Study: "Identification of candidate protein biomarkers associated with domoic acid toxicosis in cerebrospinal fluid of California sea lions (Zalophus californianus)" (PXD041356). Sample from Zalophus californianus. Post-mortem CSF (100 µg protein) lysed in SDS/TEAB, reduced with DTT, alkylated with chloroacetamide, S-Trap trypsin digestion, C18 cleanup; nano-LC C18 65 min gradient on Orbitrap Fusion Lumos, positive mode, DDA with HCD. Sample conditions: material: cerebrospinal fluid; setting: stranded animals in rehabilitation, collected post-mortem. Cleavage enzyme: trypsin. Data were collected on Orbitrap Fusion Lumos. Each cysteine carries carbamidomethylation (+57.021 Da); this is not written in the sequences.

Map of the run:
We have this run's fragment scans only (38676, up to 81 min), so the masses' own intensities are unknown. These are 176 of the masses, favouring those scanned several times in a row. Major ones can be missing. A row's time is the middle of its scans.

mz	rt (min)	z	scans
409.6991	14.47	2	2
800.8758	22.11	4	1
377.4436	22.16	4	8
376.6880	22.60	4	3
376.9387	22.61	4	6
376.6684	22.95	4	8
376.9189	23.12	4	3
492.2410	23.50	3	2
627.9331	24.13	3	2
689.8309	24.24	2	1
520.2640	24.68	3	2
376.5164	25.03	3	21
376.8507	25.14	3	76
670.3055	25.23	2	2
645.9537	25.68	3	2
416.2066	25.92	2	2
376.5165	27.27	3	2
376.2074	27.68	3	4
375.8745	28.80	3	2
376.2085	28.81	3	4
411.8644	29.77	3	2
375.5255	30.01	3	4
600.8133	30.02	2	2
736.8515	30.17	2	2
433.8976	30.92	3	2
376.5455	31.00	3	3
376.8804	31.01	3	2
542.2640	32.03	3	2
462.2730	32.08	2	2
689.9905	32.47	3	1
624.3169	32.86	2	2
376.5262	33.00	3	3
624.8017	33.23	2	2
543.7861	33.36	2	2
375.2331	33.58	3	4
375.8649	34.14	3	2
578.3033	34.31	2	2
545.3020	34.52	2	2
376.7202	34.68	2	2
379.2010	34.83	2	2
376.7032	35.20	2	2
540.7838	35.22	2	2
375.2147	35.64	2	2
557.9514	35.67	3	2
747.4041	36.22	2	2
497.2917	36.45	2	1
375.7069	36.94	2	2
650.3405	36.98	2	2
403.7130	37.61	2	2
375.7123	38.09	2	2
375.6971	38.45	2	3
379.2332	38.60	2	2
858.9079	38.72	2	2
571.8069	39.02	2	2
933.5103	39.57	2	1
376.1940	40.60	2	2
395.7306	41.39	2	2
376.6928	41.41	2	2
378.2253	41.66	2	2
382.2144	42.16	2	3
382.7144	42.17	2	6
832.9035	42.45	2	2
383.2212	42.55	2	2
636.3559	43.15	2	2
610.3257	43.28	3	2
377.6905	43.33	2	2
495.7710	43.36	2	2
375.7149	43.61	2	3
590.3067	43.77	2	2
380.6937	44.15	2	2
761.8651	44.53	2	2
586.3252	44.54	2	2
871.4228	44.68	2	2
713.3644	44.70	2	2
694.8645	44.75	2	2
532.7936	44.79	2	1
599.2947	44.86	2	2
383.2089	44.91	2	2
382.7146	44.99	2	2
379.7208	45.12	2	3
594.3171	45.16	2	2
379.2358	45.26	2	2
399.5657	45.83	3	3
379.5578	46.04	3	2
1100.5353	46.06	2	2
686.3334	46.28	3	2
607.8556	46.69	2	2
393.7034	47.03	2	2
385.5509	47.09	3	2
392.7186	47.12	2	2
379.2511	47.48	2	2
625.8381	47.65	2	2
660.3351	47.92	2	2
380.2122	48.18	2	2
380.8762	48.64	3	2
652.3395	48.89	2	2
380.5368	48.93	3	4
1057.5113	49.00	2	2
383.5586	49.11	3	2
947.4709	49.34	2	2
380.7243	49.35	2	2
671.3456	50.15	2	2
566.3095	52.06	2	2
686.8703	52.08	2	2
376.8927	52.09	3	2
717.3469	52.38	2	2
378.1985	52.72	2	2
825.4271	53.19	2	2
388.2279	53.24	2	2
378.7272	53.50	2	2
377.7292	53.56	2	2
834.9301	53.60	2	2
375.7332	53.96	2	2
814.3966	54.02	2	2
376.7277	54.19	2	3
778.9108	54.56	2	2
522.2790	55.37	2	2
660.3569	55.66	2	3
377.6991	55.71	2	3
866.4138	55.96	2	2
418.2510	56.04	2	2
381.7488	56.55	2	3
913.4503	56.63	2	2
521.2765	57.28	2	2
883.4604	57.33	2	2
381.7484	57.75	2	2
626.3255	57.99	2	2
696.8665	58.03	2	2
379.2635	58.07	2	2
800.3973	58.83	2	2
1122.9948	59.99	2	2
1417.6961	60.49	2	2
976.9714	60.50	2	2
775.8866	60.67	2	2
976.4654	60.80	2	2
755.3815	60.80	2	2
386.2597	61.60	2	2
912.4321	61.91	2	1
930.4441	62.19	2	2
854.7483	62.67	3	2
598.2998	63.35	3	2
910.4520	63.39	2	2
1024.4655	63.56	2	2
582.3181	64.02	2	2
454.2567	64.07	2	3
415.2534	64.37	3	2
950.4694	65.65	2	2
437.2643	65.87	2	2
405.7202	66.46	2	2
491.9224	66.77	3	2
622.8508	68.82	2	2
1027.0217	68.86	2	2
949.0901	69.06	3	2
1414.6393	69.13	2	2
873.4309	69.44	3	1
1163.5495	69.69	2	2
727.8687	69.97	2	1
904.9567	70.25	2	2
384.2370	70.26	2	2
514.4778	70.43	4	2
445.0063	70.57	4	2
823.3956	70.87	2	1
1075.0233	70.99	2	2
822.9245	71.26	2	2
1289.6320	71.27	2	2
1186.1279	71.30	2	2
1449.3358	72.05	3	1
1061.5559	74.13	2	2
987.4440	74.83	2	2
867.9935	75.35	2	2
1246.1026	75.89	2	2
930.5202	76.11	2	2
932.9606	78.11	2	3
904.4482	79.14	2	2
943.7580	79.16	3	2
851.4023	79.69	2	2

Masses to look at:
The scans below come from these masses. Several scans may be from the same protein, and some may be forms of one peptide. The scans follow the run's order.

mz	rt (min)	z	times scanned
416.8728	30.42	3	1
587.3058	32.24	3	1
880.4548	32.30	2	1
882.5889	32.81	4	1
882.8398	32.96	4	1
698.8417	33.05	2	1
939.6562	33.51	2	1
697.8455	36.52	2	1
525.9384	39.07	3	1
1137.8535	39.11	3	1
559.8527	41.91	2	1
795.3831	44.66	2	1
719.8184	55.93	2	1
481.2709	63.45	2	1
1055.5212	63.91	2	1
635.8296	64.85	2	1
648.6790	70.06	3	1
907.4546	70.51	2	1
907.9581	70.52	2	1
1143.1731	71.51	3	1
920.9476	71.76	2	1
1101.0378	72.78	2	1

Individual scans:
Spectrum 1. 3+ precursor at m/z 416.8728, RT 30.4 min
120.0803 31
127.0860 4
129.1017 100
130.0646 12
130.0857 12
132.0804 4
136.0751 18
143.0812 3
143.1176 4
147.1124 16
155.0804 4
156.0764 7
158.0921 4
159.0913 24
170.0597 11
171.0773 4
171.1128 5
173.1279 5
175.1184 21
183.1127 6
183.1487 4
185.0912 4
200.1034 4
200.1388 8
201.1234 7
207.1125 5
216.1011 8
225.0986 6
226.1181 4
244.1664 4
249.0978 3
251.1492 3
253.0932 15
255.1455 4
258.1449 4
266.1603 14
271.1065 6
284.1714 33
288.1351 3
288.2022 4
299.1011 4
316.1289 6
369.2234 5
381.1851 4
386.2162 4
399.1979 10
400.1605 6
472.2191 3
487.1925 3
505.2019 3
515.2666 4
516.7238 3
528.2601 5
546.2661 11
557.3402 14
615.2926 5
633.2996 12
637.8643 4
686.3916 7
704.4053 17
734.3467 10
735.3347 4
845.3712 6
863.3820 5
Suggested sequence: AKWETSFDHK (99%)
Source protein: Plasma serine protease inhibitor isoform X1 (SERPINA5, A0A6J2B1I8)
Matched peaks:
120.0803  imm(F)
129.1017  y(1)-18
130.0857  y(1)-17
147.1124  y(1)
159.0913  imm(W)
183.1127  b(2)-17
200.1034  y(3)(2+)
200.1388  b(2)
266.1603  y(2)-18
284.1714  y(2)
381.1851  y(3)-18
386.2162  b(3)
399.1979  y(3)
400.1605  internal FDH
487.1925  internal SFDH
515.2666  b(4)
516.7238  y(8)-17(2+)
528.2601  y(4)-18
546.2661  y(4)
615.2926  y(5)-18
633.2996  y(5)
734.3467  y(6)
845.3712  y(7)-18
863.3820  y(7)

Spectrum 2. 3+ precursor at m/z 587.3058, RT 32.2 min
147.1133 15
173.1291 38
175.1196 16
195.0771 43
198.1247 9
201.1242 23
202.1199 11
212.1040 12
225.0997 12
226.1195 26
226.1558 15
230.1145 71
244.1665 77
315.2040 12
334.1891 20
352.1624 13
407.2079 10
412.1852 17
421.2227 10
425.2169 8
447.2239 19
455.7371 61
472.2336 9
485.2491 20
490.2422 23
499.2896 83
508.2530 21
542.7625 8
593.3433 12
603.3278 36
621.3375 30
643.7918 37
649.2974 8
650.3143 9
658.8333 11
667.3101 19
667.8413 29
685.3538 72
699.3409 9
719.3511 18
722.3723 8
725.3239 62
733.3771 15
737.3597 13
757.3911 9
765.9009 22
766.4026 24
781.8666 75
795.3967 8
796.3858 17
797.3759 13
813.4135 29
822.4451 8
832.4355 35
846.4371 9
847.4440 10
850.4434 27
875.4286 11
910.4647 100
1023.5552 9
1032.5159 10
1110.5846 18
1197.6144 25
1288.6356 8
Suggested sequence: TQPVHSSLPQGEPSAPK (99%)
Source protein: Neural cell adhesion molecule 1 (NCAM1, A0A6J2BRR5)
Matched peaks:
147.1133  y(1)
173.1291  internal SL-28
198.1247  internal QP-28
201.1242  internal SL
202.1199  a(2)
212.1040  b(2)-18
225.0997  internal HS
226.1195  internal QP
226.1558  y(2)-18
230.1145  b(2)
244.1665  y(2)
315.2040  y(3)
334.1891  internal PVH
407.2079  y(8)(2+)
412.1852  internal PQGE
421.2227  internal PVHS
425.2169  internal HSSL
447.2239  y(9)-17(2+)
455.7371  y(9)(2+)
499.2896  y(5)
508.2530  internal PVHSS
621.3375  internal PVHSSL
658.8333  y(13)-18(2+)
667.8413  y(13)(2+)
685.3538  y(7)
719.3511  b(7)-18
737.3597  b(7)
757.3911  y(15)-17(2+)
765.9009  y(15)(2+)
766.4026  y(15)(2+) isotope
795.3967  y(8)-18
796.3858  y(8)-17
813.4135  y(8)
822.4451  a(8)
832.4355  b(8)-18
850.4434  b(8)
910.4647  y(9)
1023.5552  y(10)
1110.5846  y(11)
1197.6144  y(12)

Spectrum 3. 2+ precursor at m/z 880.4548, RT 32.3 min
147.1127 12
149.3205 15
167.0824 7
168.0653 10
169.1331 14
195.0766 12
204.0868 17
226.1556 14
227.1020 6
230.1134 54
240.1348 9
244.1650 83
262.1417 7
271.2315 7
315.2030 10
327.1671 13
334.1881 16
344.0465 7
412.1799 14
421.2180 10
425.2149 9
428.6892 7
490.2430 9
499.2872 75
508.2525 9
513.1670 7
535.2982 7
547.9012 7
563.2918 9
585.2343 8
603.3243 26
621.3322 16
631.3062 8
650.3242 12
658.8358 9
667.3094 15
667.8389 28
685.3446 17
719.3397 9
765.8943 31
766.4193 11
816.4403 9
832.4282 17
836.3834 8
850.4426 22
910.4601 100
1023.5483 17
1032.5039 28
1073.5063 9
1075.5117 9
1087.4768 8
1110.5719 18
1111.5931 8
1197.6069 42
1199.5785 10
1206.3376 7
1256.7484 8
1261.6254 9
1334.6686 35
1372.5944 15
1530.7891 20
Same neutral mass as scan 2, in a different charge state and at about the same time. Shared peaks include scan 2's y(5), y(7), y(9), y(10), y(11), y(12), y(13)(2+) and y(15)(2+).
Suggested sequence: TQPVHSSLPQGEPSAPK (99%)
Source protein: Neural cell adhesion molecule 1 (NCAM1, A0A6J2BRR5)
Matched peaks:
147.1127  y(1)
226.1556  y(2)-18
227.1020  internal EP
230.1134  b(2)
244.1650  y(2)
315.2030  y(3)
327.1671  b(3)
334.1881  internal PVH
412.1799  internal PQGE
421.2180  internal PVHS
425.2149  internal HSSL
499.2872  y(5)
508.2525  internal PVHSS
535.2982  a(5)
563.2918  b(5)
621.3322  internal PVHSSL
631.3062  b(12)(2+)
650.3242  b(6)
658.8358  y(13)-18(2+)
667.8389  y(13)(2+)
685.3446  y(7)
719.3397  b(7)-18
765.8943  y(15)(2+)
832.4282  b(8)-18
850.4426  b(8)
910.4601  y(9)
1023.5483  y(10)
1110.5719  y(11)
1197.6069  y(12)
1261.6254  b(12)
1334.6686  y(13)
1530.7891  y(15)

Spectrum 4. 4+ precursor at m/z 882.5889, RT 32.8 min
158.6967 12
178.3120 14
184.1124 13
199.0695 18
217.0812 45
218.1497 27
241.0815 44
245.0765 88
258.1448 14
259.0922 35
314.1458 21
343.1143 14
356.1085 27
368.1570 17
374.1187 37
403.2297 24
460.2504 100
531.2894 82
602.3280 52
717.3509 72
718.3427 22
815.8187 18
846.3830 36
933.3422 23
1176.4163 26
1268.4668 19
Suggested sequence: DEEEADKDEDEDEEDDKEEEEEEDAAGGQAK (90%)
Source protein: Calreticulin (CALR, A0A6J2CJ89)
Matched peaks:
217.0812  a(2)
218.1497  y(2)
241.0815  internal EE-18
245.0765  b(2)
258.1448  internal KE
259.0922  internal EE
314.1458  internal AGGQ
356.1085  b(3)-18
374.1187  b(3)
403.2297  y(4)
460.2504  y(5)
531.2894  y(6)
602.3280  y(7)
717.3509  y(8)
1176.4163  b(10)

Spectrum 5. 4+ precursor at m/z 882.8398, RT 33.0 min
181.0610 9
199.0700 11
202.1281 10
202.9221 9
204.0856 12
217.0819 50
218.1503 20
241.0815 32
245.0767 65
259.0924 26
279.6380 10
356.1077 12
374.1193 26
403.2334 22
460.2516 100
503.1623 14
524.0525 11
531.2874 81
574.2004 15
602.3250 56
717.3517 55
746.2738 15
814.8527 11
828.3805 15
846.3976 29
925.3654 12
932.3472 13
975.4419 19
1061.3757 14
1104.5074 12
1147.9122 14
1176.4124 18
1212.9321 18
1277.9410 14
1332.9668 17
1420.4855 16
Suggested sequence: DEEEADKDEDEDEEDDKEEEEEEDAAGGQAK with an M+1 precursor (99%)
Source protein: Calreticulin (CALR, A0A6J2CJ89)
Matched peaks:
217.0819  a(2)
218.1503  y(2)
241.0815  internal EE-18
245.0767  b(2)
259.0924  internal EE
356.1077  b(3)-18
374.1193  b(3)
403.2334  y(4)
460.2516  y(5)
503.1623  b(4)
531.2874  y(6)
574.2004  b(5)
602.3250  y(7)
717.3517  y(8)
828.3805  y(9)-18
846.3976  y(9)
932.3472  b(8)
975.4419  y(10)
1147.9122  b(19)(2+)
1176.4124  b(10)
1332.9668  b(22)-17(2+)
1420.4855  b(12)

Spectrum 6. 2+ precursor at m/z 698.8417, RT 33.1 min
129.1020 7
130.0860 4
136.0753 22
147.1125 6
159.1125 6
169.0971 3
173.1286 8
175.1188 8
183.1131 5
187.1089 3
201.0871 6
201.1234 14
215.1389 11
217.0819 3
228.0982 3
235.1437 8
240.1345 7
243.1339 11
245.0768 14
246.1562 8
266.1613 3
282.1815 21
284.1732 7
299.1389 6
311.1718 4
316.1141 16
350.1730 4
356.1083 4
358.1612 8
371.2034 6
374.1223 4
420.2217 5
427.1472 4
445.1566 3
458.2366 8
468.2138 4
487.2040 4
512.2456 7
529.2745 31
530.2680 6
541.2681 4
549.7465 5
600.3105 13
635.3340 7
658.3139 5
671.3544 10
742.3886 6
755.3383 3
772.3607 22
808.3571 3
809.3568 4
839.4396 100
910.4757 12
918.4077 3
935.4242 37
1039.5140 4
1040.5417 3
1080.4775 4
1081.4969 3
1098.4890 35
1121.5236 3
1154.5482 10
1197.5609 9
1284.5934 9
Suggested sequence: LEDEAPAAAPGEAR (99%)
Source protein: Myosin phosphatase Rho-interacting protein (LOC113939664, A0A6J2FPG8)
Matched peaks:
175.1188  y(1)
215.1389  a(2)
240.1345  internal APA
243.1339  b(2)
246.1562  y(2)
311.1718  internal APAA
316.1141  internal DEA
356.1083  internal EDE-18
358.1612  b(3)
374.1223  internal EDE
420.2217  y(9)(2+)
445.1566  internal EDEA
487.2040  b(4)
512.2456  y(5)-17
529.2745  y(5)
600.3105  y(6)
671.3544  y(7)
742.3886  y(8)
839.4396  y(9)
910.4757  y(10)
1039.5140  y(11)
1154.5482  y(12)
Probably co-isolated: ISVYYNEASSHK (2+), giving y(1) 147.1125, b(2) 201.1234, y(2) 284.1732, y(3) 371.2034, y(4) 458.2366, y(6) 658.3139, y(7) 772.3607, y(8) 935.4242, y(9) 1098.4890, y(10) 1197.5609, y(11) 1284.5934

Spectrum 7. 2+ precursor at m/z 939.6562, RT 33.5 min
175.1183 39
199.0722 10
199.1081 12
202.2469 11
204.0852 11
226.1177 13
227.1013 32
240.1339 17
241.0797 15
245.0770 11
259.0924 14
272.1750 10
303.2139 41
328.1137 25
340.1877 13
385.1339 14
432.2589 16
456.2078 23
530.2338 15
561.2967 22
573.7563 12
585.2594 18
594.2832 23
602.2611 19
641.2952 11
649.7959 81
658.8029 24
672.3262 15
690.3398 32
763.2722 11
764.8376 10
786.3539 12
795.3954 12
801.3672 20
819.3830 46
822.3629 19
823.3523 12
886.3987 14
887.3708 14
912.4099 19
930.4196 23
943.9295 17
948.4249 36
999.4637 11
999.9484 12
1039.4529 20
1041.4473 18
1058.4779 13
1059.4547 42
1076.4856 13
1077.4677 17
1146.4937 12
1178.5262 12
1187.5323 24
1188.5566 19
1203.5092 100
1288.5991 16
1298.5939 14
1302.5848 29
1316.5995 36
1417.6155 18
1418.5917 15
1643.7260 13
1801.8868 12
Suggested sequence: unidentified

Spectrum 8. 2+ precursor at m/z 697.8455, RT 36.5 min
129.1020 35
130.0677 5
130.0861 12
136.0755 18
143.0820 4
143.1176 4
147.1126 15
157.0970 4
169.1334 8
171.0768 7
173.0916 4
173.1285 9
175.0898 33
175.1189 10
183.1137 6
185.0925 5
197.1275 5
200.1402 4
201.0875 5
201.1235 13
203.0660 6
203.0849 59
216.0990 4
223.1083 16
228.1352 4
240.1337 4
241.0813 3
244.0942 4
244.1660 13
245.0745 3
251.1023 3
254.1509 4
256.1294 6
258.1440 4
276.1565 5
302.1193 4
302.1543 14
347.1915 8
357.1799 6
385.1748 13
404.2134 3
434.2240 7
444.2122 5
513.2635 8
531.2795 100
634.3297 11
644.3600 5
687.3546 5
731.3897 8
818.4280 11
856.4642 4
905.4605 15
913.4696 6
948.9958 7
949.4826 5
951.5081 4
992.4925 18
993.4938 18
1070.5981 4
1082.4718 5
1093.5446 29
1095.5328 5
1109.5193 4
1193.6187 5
Suggested sequence: MAVTSSSSIPSAEK (99%)
Source protein: Myosin phosphatase Rho-interacting protein (LOC113939664, A0A6J2FPG8)
Matched peaks:
129.1020  y(1)-18
130.0861  y(1)-17
147.1126  y(1)
157.0970  internal PS-28
173.0916  internal AE-28
173.1285  internal VT-28
175.0898  a(2)
183.1137  internal VT-18
185.0925  internal PS
201.0875  internal AE
201.1235  internal VT
203.0849  b(2)
256.1294  internal PSA
258.1440  y(2)-18
276.1565  y(2)
302.1543  b(3)
347.1915  y(3)
385.1748  internal PSAE
434.2240  y(4)
513.2635  y(5)-18
531.2795  y(5)
644.3600  y(6)
731.3897  y(7)
818.4280  y(8)
905.4605  y(9)
992.4925  y(10)
993.4938  y(10) isotope
1093.5446  y(11)

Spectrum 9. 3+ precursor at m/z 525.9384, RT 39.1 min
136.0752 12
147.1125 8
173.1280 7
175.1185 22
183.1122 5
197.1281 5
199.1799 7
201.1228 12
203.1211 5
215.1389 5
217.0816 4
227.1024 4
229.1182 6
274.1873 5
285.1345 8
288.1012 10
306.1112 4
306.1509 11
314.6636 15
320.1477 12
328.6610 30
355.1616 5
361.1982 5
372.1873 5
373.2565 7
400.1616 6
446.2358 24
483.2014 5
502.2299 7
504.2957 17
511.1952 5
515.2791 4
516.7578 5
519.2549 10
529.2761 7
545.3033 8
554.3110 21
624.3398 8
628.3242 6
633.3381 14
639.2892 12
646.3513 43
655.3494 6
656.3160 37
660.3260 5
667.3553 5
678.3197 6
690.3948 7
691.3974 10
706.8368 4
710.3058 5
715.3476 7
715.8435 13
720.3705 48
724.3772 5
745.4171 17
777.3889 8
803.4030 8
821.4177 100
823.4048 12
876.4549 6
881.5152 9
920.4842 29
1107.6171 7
Suggested sequence: KQDFHVTSEMVVR (99%)
Source protein: Plasma serine protease inhibitor isoform X1 (SERPINA5, A0A6J2B1I8)
Matched peaks:
173.1280  internal VT-28
175.1185  y(1)
183.1122  internal VT-18
201.1228  internal VT
217.0816  internal SE
274.1873  y(2)
285.1345  internal FH
320.1477  b(5)-17(2+)
328.6610  b(5)(2+)
355.1616  b(3)-17
372.1873  b(3)
373.2565  y(3)
400.1616  internal DFH
502.2299  b(4)-17
504.2957  y(4)
519.2549  b(4)
529.2761  y(9)(2+)
628.3242  a(5)
633.3381  y(5)
639.2892  b(5)-17
656.3160  b(5)
660.3260  y(11)(2+)
715.3476  y(12)-18(2+)
715.8435  y(12)-17(2+)
720.3705  y(6)
803.4030  y(7)-18
821.4177  y(7)
920.4842  y(8)

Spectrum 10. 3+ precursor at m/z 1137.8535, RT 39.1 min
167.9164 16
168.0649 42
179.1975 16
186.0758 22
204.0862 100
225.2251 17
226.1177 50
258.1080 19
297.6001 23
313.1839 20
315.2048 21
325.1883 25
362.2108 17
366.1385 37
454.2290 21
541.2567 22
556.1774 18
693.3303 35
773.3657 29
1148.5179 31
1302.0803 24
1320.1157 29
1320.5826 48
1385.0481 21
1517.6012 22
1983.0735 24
Suggested sequence: no reliable match

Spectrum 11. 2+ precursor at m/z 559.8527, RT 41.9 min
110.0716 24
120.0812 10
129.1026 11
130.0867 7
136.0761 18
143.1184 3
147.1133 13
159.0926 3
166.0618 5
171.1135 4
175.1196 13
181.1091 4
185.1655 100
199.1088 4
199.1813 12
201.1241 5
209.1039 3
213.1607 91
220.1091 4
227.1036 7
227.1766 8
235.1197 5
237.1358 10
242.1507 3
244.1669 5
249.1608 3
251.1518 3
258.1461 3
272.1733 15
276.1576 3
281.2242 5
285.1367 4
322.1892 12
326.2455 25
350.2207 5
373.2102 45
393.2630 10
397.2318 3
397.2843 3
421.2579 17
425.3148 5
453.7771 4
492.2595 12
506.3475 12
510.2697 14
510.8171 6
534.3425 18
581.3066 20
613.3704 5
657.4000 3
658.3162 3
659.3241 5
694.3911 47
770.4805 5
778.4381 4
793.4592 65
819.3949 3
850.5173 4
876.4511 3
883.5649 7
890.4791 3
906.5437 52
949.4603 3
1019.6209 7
Suggested sequence: VLIVLAHPEK (99%)
Source protein: NAD(P)H dehydrogenase [quinone] 1 (NQO1, A0A6J2F481)
Matched peaks:
110.0716  imm(H)
129.1026  y(1)-18
130.0867  y(1)-17
147.1133  y(1)
181.1091  internal AH-28
185.1655  a(2)
199.1088  internal PE-28
199.1813  internal LI-28
209.1039  internal AH
213.1607  b(2)
227.1036  internal PE
227.1766  internal LI
235.1197  internal HP
258.1461  y(2)-18
276.1576  y(2)
322.1892  internal LAH
326.2455  b(3)
373.2102  y(3)
397.2318  y(7)(2+)
397.2843  internal IVLA
421.2579  internal VLAH
425.3148  b(4)
453.7771  y(8)(2+)
492.2595  y(4)-18
510.2697  y(4)
581.3066  y(5)
694.3911  y(6)
793.4592  y(7)
906.5437  y(8)
1019.6209  y(9)

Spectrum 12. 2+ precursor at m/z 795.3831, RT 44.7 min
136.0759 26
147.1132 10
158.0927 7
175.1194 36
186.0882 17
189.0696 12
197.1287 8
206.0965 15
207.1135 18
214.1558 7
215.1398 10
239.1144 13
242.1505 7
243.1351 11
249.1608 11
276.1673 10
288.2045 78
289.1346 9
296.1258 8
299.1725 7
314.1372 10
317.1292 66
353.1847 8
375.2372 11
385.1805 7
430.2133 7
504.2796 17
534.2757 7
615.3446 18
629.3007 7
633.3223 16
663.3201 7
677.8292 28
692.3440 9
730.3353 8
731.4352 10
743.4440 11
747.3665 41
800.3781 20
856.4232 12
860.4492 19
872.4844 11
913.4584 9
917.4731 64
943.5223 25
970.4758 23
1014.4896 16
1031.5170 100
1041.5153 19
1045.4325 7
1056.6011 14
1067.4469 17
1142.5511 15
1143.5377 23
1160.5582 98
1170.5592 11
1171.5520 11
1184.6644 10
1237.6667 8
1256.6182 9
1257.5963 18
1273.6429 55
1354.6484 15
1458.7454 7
Suggested sequence: MGQLENGLNEETVR (99%)
Source protein: Plasma serine protease inhibitor isoform X1 (SERPINA5, A0A6J2B1I8)
Matched peaks:
158.0927  y(1)-17
175.1194  y(1)
186.0882  internal GQ
189.0696  b(2)
214.1558  internal QL-28
215.1398  internal LE-28
242.1505  internal QL
243.1351  internal LE
289.1346  a(3)
299.1725  internal GQL
317.1292  b(3)
375.2372  y(3)
430.2133  b(4)
504.2796  y(4)
633.3223  y(5)
692.3440  y(12)-18(2+)
730.3353  y(6)-17
747.3665  y(6)
860.4492  y(7)
917.4731  y(8)
1014.4896  y(9)-17
1031.5170  y(9)
1142.5511  y(10)-18
1143.5377  y(10)-17
1160.5582  y(10)
1256.6182  y(11)-17
1273.6429  y(11)

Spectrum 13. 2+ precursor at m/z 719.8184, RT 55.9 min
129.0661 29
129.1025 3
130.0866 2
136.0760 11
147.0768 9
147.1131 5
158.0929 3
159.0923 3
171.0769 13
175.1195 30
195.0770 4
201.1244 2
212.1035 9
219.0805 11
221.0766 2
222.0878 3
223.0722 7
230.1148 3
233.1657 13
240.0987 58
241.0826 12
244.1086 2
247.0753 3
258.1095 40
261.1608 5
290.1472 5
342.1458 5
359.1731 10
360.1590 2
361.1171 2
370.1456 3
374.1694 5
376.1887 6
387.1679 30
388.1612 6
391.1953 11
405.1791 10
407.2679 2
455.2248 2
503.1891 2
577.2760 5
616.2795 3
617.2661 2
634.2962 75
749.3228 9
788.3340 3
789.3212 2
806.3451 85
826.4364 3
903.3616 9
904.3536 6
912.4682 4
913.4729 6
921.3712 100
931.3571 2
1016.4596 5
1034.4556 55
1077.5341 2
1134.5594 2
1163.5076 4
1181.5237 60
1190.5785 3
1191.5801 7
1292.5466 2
Suggested sequence: EQFLDGDGWTDR (99%)
Source protein: Calreticulin (CALR, A0A6J2CJ89)
Matched peaks:
158.0929  y(1)-17
159.0923  imm(W)
175.1195  y(1)
230.1148  a(2)
233.1657  internal FL-28
240.0987  b(2)-18
241.0826  b(2)-17
244.1086  internal GW
258.1095  b(2)
261.1608  internal FL
290.1472  y(2)
374.1694  y(3)-17
376.1887  internal FLD
387.1679  b(3)-18
391.1953  y(3)
405.1791  b(3)
577.2760  y(4)
616.2795  y(5)-18
617.2661  y(5)-17
634.2962  y(5)
749.3228  y(6)
788.3340  y(7)-18
789.3212  y(7)-17
806.3451  y(7)
903.3616  y(8)-18
904.3536  y(8)-17
921.3712  y(8)
1034.4556  y(9)
1163.5076  y(10)-18
1181.5237  y(10)
1292.5466  y(11)-17

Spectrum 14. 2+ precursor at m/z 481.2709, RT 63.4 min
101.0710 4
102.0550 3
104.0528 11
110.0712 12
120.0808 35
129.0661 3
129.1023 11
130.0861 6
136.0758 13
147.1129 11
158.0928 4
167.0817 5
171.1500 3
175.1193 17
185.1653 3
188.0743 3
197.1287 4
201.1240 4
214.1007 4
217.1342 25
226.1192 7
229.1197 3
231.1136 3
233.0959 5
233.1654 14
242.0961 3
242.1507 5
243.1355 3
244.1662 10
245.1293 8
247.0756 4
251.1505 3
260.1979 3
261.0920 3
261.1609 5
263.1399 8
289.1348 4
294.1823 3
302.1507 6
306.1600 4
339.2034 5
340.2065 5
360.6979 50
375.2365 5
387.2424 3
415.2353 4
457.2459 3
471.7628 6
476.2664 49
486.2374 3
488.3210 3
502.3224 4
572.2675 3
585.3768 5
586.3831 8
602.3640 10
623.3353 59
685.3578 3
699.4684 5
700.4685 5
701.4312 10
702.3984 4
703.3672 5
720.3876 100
Suggested sequence: AGLPFGLMR (99%)
Source protein: Adhesion G protein-coupled receptor L1 isoform X1 (ADGRL1, A0A6J2C5G4)
Matched peaks:
101.0710  a(2)
104.0528  imm(M)
120.0808  imm(F)
129.0661  b(2)
158.0928  y(1)-17
175.1193  y(1)
217.1342  internal PF-28
242.1507  b(3)
245.1293  internal PF
289.1348  y(2)-17
302.1507  internal PFG
306.1600  y(2)
339.2034  b(4)
360.6979  y(6)(2+)
415.2353  internal GLPF
476.2664  y(4)
623.3353  y(5)
703.3672  y(6)-17
720.3876  y(6)

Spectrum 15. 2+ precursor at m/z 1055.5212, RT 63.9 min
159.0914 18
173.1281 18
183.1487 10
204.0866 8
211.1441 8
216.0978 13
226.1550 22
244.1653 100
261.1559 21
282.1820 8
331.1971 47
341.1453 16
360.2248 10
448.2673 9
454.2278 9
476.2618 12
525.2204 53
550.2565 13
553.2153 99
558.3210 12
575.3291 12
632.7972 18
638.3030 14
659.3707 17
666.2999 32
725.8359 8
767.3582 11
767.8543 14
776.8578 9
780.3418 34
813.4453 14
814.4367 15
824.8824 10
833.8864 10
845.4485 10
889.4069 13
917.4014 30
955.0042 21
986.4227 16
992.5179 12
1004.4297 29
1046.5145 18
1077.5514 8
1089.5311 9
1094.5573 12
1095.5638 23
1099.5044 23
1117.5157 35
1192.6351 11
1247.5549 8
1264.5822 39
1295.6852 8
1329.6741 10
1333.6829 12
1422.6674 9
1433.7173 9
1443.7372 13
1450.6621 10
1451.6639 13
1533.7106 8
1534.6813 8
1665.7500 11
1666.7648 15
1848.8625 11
Suggested sequence: none found

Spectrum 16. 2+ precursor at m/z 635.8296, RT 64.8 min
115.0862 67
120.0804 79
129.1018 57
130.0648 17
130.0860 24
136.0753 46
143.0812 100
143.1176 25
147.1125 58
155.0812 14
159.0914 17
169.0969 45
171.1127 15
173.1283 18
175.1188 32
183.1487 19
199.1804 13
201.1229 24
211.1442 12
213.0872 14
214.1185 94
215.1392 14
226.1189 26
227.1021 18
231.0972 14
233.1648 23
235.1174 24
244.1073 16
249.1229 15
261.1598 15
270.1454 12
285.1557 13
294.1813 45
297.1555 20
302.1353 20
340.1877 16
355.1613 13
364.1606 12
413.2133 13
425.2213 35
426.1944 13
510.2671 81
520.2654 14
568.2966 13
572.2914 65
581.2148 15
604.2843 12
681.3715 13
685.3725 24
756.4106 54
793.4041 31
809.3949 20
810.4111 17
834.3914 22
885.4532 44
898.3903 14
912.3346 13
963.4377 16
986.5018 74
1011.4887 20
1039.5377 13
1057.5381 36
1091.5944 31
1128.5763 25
Suggested sequence: AAAATEAIFMFK (99%)
Source protein: Plasma serine protease inhibitor isoform X1 (SERPINA5, A0A6J2B1I8)
Matched peaks:
115.0862  a(2)
120.0804  imm(F)
129.1018  y(1)-18
130.0860  y(1)-17
143.0812  b(2)
147.1125  y(1)
213.0872  internal TE-18
214.1185  b(3)
231.0972  internal TE
233.1648  internal IF-28
261.1598  internal IF
285.1557  b(4)
294.1813  y(2)
302.1353  internal ATE
425.2213  y(3)
520.2654  y(9)-18(2+)
572.2914  y(4)
685.3725  y(5)
756.4106  y(6)
885.4532  y(7)
986.5018  y(8)
1057.5381  y(9)
1128.5763  y(10)

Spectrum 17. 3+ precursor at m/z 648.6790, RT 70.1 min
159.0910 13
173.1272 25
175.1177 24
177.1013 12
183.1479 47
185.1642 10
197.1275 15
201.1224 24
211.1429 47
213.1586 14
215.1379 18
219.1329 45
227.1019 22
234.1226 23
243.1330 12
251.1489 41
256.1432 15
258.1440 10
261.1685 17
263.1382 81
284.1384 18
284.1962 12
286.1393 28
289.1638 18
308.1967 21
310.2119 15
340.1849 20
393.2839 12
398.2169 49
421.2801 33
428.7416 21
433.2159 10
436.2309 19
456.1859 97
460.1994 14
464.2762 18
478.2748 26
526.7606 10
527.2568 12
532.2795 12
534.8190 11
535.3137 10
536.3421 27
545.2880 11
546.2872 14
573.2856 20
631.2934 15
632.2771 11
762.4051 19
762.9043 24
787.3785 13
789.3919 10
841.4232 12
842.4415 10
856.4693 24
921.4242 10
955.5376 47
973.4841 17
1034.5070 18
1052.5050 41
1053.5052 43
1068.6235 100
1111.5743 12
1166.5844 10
Suggested sequence: IGLIHGHQVIPWGDMASL (90%)
Source protein: Vacuolar protein sorting-associated protein 29 (VPS29, A0A6J2BRE4)
Matched peaks:
159.0910  imm(W)
201.1224  y(2)-18
219.1329  y(2)
284.1962  b(3)
310.2119  internal VIP
428.7416  b(8)(2+)
456.1859  internal PWGD
460.1994  internal HGHQ
478.2748  b(9)(2+)
534.8190  b(10)(2+)
762.4051  b(14)(2+)
762.9043  b(14)(2+) isotope
856.4693  b(8)
955.5376  b(9)
1068.6235  b(10)

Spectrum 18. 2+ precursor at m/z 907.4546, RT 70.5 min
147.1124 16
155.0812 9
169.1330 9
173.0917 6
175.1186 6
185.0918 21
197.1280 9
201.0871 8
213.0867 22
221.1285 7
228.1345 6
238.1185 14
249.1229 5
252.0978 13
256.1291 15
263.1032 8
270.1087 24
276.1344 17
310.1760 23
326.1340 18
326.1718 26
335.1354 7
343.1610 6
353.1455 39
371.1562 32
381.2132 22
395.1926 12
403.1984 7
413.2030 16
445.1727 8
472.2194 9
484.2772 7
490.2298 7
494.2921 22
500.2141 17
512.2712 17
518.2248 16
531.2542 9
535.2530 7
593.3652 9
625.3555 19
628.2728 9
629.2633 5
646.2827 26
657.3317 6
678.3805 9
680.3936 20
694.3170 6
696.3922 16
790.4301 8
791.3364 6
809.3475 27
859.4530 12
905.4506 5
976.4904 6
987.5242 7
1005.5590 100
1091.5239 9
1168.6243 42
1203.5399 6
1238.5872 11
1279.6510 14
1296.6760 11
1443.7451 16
Suggested sequence: DPGTFQYPVESVLAYK (99%)
Source protein: NAD(P)H dehydrogenase [quinone] 1 (NQO1, A0A6J2F481)
Matched peaks:
147.1124  y(1)
155.0812  internal PG
169.1330  internal PV-28
185.0918  a(2)
197.1280  internal PV
213.0867  b(2)
221.1285  internal TF-28
238.1185  internal PGT-18
249.1229  internal TF
252.0978  b(3)-18
256.1291  internal PGT
270.1087  b(3)
276.1344  internal FQ
310.1760  y(2)
326.1718  internal PVE
343.1610  a(4)
353.1455  b(4)-18
371.1562  b(4)
381.2132  y(3)
403.1984  internal PGTF
413.2030  internal PVES
490.2298  a(5)
494.2921  y(4)
500.2141  b(5)-18
512.2712  internal PVESV
518.2248  b(5)
531.2542  internal PGTFQ
593.3652  y(5)
625.3555  internal PVESVL
628.2728  b(6)-18
646.2827  b(6)
680.3936  y(6)
694.3170  internal PGTFQY
791.3364  b(7)-18
809.3475  b(7)
1005.5590  y(9)
1168.6243  y(10)
1203.5399  b(11)-18
1279.6510  y(11)-17
1296.6760  y(11)
1443.7451  y(12)

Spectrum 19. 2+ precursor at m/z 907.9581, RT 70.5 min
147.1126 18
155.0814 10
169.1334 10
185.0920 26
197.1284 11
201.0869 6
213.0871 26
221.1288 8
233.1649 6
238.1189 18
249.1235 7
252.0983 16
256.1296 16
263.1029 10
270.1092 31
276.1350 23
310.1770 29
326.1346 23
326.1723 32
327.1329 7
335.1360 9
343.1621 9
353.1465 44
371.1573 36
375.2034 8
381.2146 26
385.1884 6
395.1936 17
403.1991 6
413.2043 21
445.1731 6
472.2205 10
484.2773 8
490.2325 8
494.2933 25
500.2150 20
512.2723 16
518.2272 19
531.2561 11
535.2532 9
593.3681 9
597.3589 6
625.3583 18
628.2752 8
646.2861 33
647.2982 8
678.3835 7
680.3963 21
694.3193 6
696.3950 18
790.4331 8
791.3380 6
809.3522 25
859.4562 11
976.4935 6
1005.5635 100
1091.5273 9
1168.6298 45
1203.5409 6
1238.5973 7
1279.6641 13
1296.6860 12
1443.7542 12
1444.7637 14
Suggested sequence: DPGTFQYPVESVLAYK with an M+1 precursor (99%)
Source protein: NAD(P)H dehydrogenase [quinone] 1 (NQO1, A0A6J2F481)
Matched peaks:
147.1126  y(1)
155.0814  internal PG
169.1334  internal PV-28
185.0920  a(2)
197.1284  internal PV
213.0871  b(2)
221.1288  internal TF-28
238.1189  internal PGT-18
249.1235  internal TF
252.0983  b(3)-18
256.1296  internal PGT
270.1092  b(3)
276.1350  internal FQ
310.1770  y(2)
326.1723  internal PVE
343.1621  a(4)
353.1465  b(4)-18
371.1573  b(4)
381.2146  y(3)
403.1991  internal PGTF
413.2043  internal PVES
490.2325  a(5)
494.2933  y(4)
500.2150  b(5)-18
512.2723  internal PVESV
518.2272  b(5)
531.2561  internal PGTFQ
593.3681  y(5)
625.3583  internal PVESVL
628.2752  b(6)-18
646.2861  b(6)
680.3963  y(6)
694.3193  internal PGTFQY
791.3380  b(7)-18
809.3522  b(7)
1005.5635  y(9)
1168.6298  y(10)
1203.5409  b(11)-18
1279.6641  y(11)-17
1296.6860  y(11)
1443.7542  y(12)
1444.7637  y(12) isotope

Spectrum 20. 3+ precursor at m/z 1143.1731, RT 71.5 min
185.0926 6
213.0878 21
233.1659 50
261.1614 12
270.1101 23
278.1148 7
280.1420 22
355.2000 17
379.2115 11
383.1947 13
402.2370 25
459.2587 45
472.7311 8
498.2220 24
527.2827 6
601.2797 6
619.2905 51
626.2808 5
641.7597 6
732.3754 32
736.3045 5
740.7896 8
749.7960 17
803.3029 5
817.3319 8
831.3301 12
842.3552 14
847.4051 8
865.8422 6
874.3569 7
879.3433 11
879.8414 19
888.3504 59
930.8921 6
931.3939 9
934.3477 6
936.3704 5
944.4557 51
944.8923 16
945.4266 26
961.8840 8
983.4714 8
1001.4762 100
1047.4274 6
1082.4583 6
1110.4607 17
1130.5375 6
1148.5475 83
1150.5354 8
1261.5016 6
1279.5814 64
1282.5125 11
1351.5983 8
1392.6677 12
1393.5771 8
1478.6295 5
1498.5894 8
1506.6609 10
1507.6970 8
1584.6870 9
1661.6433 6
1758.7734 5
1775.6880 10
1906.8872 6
Suggested sequence: LFPDGLDQTDMHGDSEYNIMFGPDICGPGTK (90%)
Source protein: Calreticulin (CALR, A0A6J2CJ89)
Matched peaks:
185.0926  internal PD-28
213.0878  internal PD
233.1659  a(2)
261.1614  b(2)
270.1101  internal PDG
278.1148  internal YN
383.1947  internal PDGL
402.2370  y(4)
459.2587  y(5)
472.7311  y(9)(2+)
498.2220  internal PDGLD
601.2797  y(6)-18
619.2905  y(6)
626.2808  internal PDGLDQ
732.3754  y(7)
847.4051  y(8)
944.4557  y(9)
983.4714  y(10)-18
1001.4762  y(10)
1130.5375  y(11)-18
1148.5475  y(11)
1279.5814  y(12)
1392.6677  y(13)

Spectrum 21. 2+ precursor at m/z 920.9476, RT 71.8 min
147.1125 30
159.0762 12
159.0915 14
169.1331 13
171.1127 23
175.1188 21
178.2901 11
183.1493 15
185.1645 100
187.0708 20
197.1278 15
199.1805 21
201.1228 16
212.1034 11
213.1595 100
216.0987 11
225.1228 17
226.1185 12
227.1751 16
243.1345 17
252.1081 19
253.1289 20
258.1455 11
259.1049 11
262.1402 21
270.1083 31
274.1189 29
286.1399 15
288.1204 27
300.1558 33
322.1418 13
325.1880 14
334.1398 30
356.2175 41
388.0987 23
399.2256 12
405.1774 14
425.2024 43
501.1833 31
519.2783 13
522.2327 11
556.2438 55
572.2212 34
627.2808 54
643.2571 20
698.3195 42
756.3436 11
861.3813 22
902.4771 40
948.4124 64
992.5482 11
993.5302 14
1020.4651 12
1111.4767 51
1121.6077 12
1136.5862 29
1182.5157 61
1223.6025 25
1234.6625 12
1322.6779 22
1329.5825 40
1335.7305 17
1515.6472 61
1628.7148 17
Suggested sequence: VLIGEFAYSYAAMYDK (99%)
Source protein: NAD(P)H dehydrogenase [quinone] 1 (NQO1, A0A6J2F481)
Matched peaks:
147.1125  y(1)
159.0762  internal GE-28
171.1127  internal IG
185.1645  a(2)
187.0708  internal GE
199.1805  internal LI-28
213.1595  b(2)
227.1751  internal LI
262.1402  y(2)
300.1558  internal IGE
322.1418  internal AYS
334.1398  internal GEF
405.1774  internal GEFA
425.2024  y(3)
556.2438  y(4)
627.2808  y(5)
698.3195  y(6)
861.3813  y(7)
948.4124  y(8)
1111.4767  y(9)
1182.5157  y(10)
1329.5825  y(11)
1515.6472  y(13)

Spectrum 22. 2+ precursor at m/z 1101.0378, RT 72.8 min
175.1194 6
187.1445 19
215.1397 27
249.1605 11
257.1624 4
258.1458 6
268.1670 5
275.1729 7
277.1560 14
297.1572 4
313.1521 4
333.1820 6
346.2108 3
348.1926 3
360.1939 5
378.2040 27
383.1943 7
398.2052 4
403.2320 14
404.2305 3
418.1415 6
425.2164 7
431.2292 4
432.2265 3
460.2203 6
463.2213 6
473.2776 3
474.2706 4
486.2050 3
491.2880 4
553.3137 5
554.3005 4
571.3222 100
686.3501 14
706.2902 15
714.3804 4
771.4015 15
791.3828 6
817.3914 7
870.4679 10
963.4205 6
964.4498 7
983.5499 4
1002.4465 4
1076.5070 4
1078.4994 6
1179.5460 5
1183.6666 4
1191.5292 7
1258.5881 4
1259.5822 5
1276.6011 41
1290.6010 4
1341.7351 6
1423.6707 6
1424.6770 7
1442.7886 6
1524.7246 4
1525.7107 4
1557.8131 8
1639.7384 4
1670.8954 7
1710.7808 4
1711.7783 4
Suggested sequence: TLYLADTFPTNFMDPAGAQK (99%)
Source protein: Plasma serine protease inhibitor isoform X1 (SERPINA5, A0A6J2B1I8)
Matched peaks:
187.1445  a(2)
215.1397  b(2)
249.1605  internal LY-28
257.1624  y(2)-18
258.1458  y(2)-17
275.1729  y(2)
277.1560  internal LY
297.1572  internal PAGA
313.1521  internal PTN
346.2108  y(3)
348.1926  internal YLA
360.1939  b(3)-18
378.2040  b(3)
403.2320  y(4)
425.2164  internal PAGAQ
460.2203  internal FPTN
463.2213  internal YLAD
473.2776  b(4)-18
474.2706  y(5)
491.2880  b(4)
554.3005  y(6)-17
571.3222  y(6)
686.3501  y(7)
706.2902  internal PTNFMD
817.3914  y(8)
964.4498  y(9)
1078.4994  y(10)
1179.5460  y(11)
1258.5881  y(12)-18
1259.5822  y(12)-17
1276.6011  y(12)
1423.6707  y(13)
1424.6770  y(13) isotope
1524.7246  y(14)
1639.7384  y(15)
1710.7808  y(16)
1711.7783  y(16) isotope

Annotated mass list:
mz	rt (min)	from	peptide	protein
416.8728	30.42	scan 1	AKWETSFDHK	SERPINA5
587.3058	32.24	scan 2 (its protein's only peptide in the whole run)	TQPVHSSLPQGEPSAPK	NCAM1 (rests on one peptide)
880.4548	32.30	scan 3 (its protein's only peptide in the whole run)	TQPVHSSLPQGEPSAPK	NCAM1 (rests on one peptide)
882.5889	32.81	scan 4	DEEEADKDEDEDEEDDKEEEEEEDAAGGQAK	CALR
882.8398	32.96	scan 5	DEEEADKDEDEDEEDDKEEEEEEDAAGGQAK with an M+1 precursor	CALR
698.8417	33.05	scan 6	LEDEAPAAAPGEAR	Myosin phosphatase Rho-interacting protein (A0A6J2FPG8)
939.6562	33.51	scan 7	not assigned	-
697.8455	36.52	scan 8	MAVTSSSSIPSAEK	Myosin phosphatase Rho-interacting protein (A0A6J2FPG8)
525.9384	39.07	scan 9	KQDFHVTSEMVVR	SERPINA5
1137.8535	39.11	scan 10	not assigned	-
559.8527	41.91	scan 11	VLIVLAHPEK	NQO1
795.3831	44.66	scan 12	MGQLENGLNEETVR	SERPINA5
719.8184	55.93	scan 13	EQFLDGDGWTDR	CALR
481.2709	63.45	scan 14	AGLPFGLMR	ADGRL1
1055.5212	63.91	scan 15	not assigned	-
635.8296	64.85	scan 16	AAAATEAIFMFK	SERPINA5
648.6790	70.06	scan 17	IGLIHGHQVIPWGDMASL	VPS29
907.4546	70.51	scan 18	DPGTFQYPVESVLAYK	NQO1
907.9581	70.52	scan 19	DPGTFQYPVESVLAYK with an M+1 precursor	NQO1
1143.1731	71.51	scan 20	LFPDGLDQTDMHGDSEYNIMFGPDICGPGTK	CALR
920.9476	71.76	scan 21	VLIGEFAYSYAAMYDK	NQO1
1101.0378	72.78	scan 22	TLYLADTFPTNFMDPAGAQK	SERPINA5

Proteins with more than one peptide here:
- Scans 1, 9, 12, 16 and 22: 5 peptides of Plasma serine protease inhibitor isoform X1 (SERPINA5, A0A6J2B1I8). These scans cover residues 166-185, 222-231, 235-247, 290-303 and 377-388 of its 423 residues.
- Scans 4, 5, 13 and 20: 3 peptides of Calreticulin (CALR, A0A6J2CJ89). These scans cover residues 25-36, 112-142 and 378-408 of its 411 residues.
- Scans 6 and 8: 2 peptides of Myosin phosphatase Rho-interacting protein (LOC113939664, A0A6J2FPG8). These scans cover residues 175-188 and 1255-1268 of its 2442 residues.
- Scans 11, 18, 19 and 21: 3 peptides of NAD(P)H dehydrogenase [quinone] 1 (NQO1, A0A6J2F481). These scans cover residues 5-14, 61-76 and 119-134 of its 273 residues.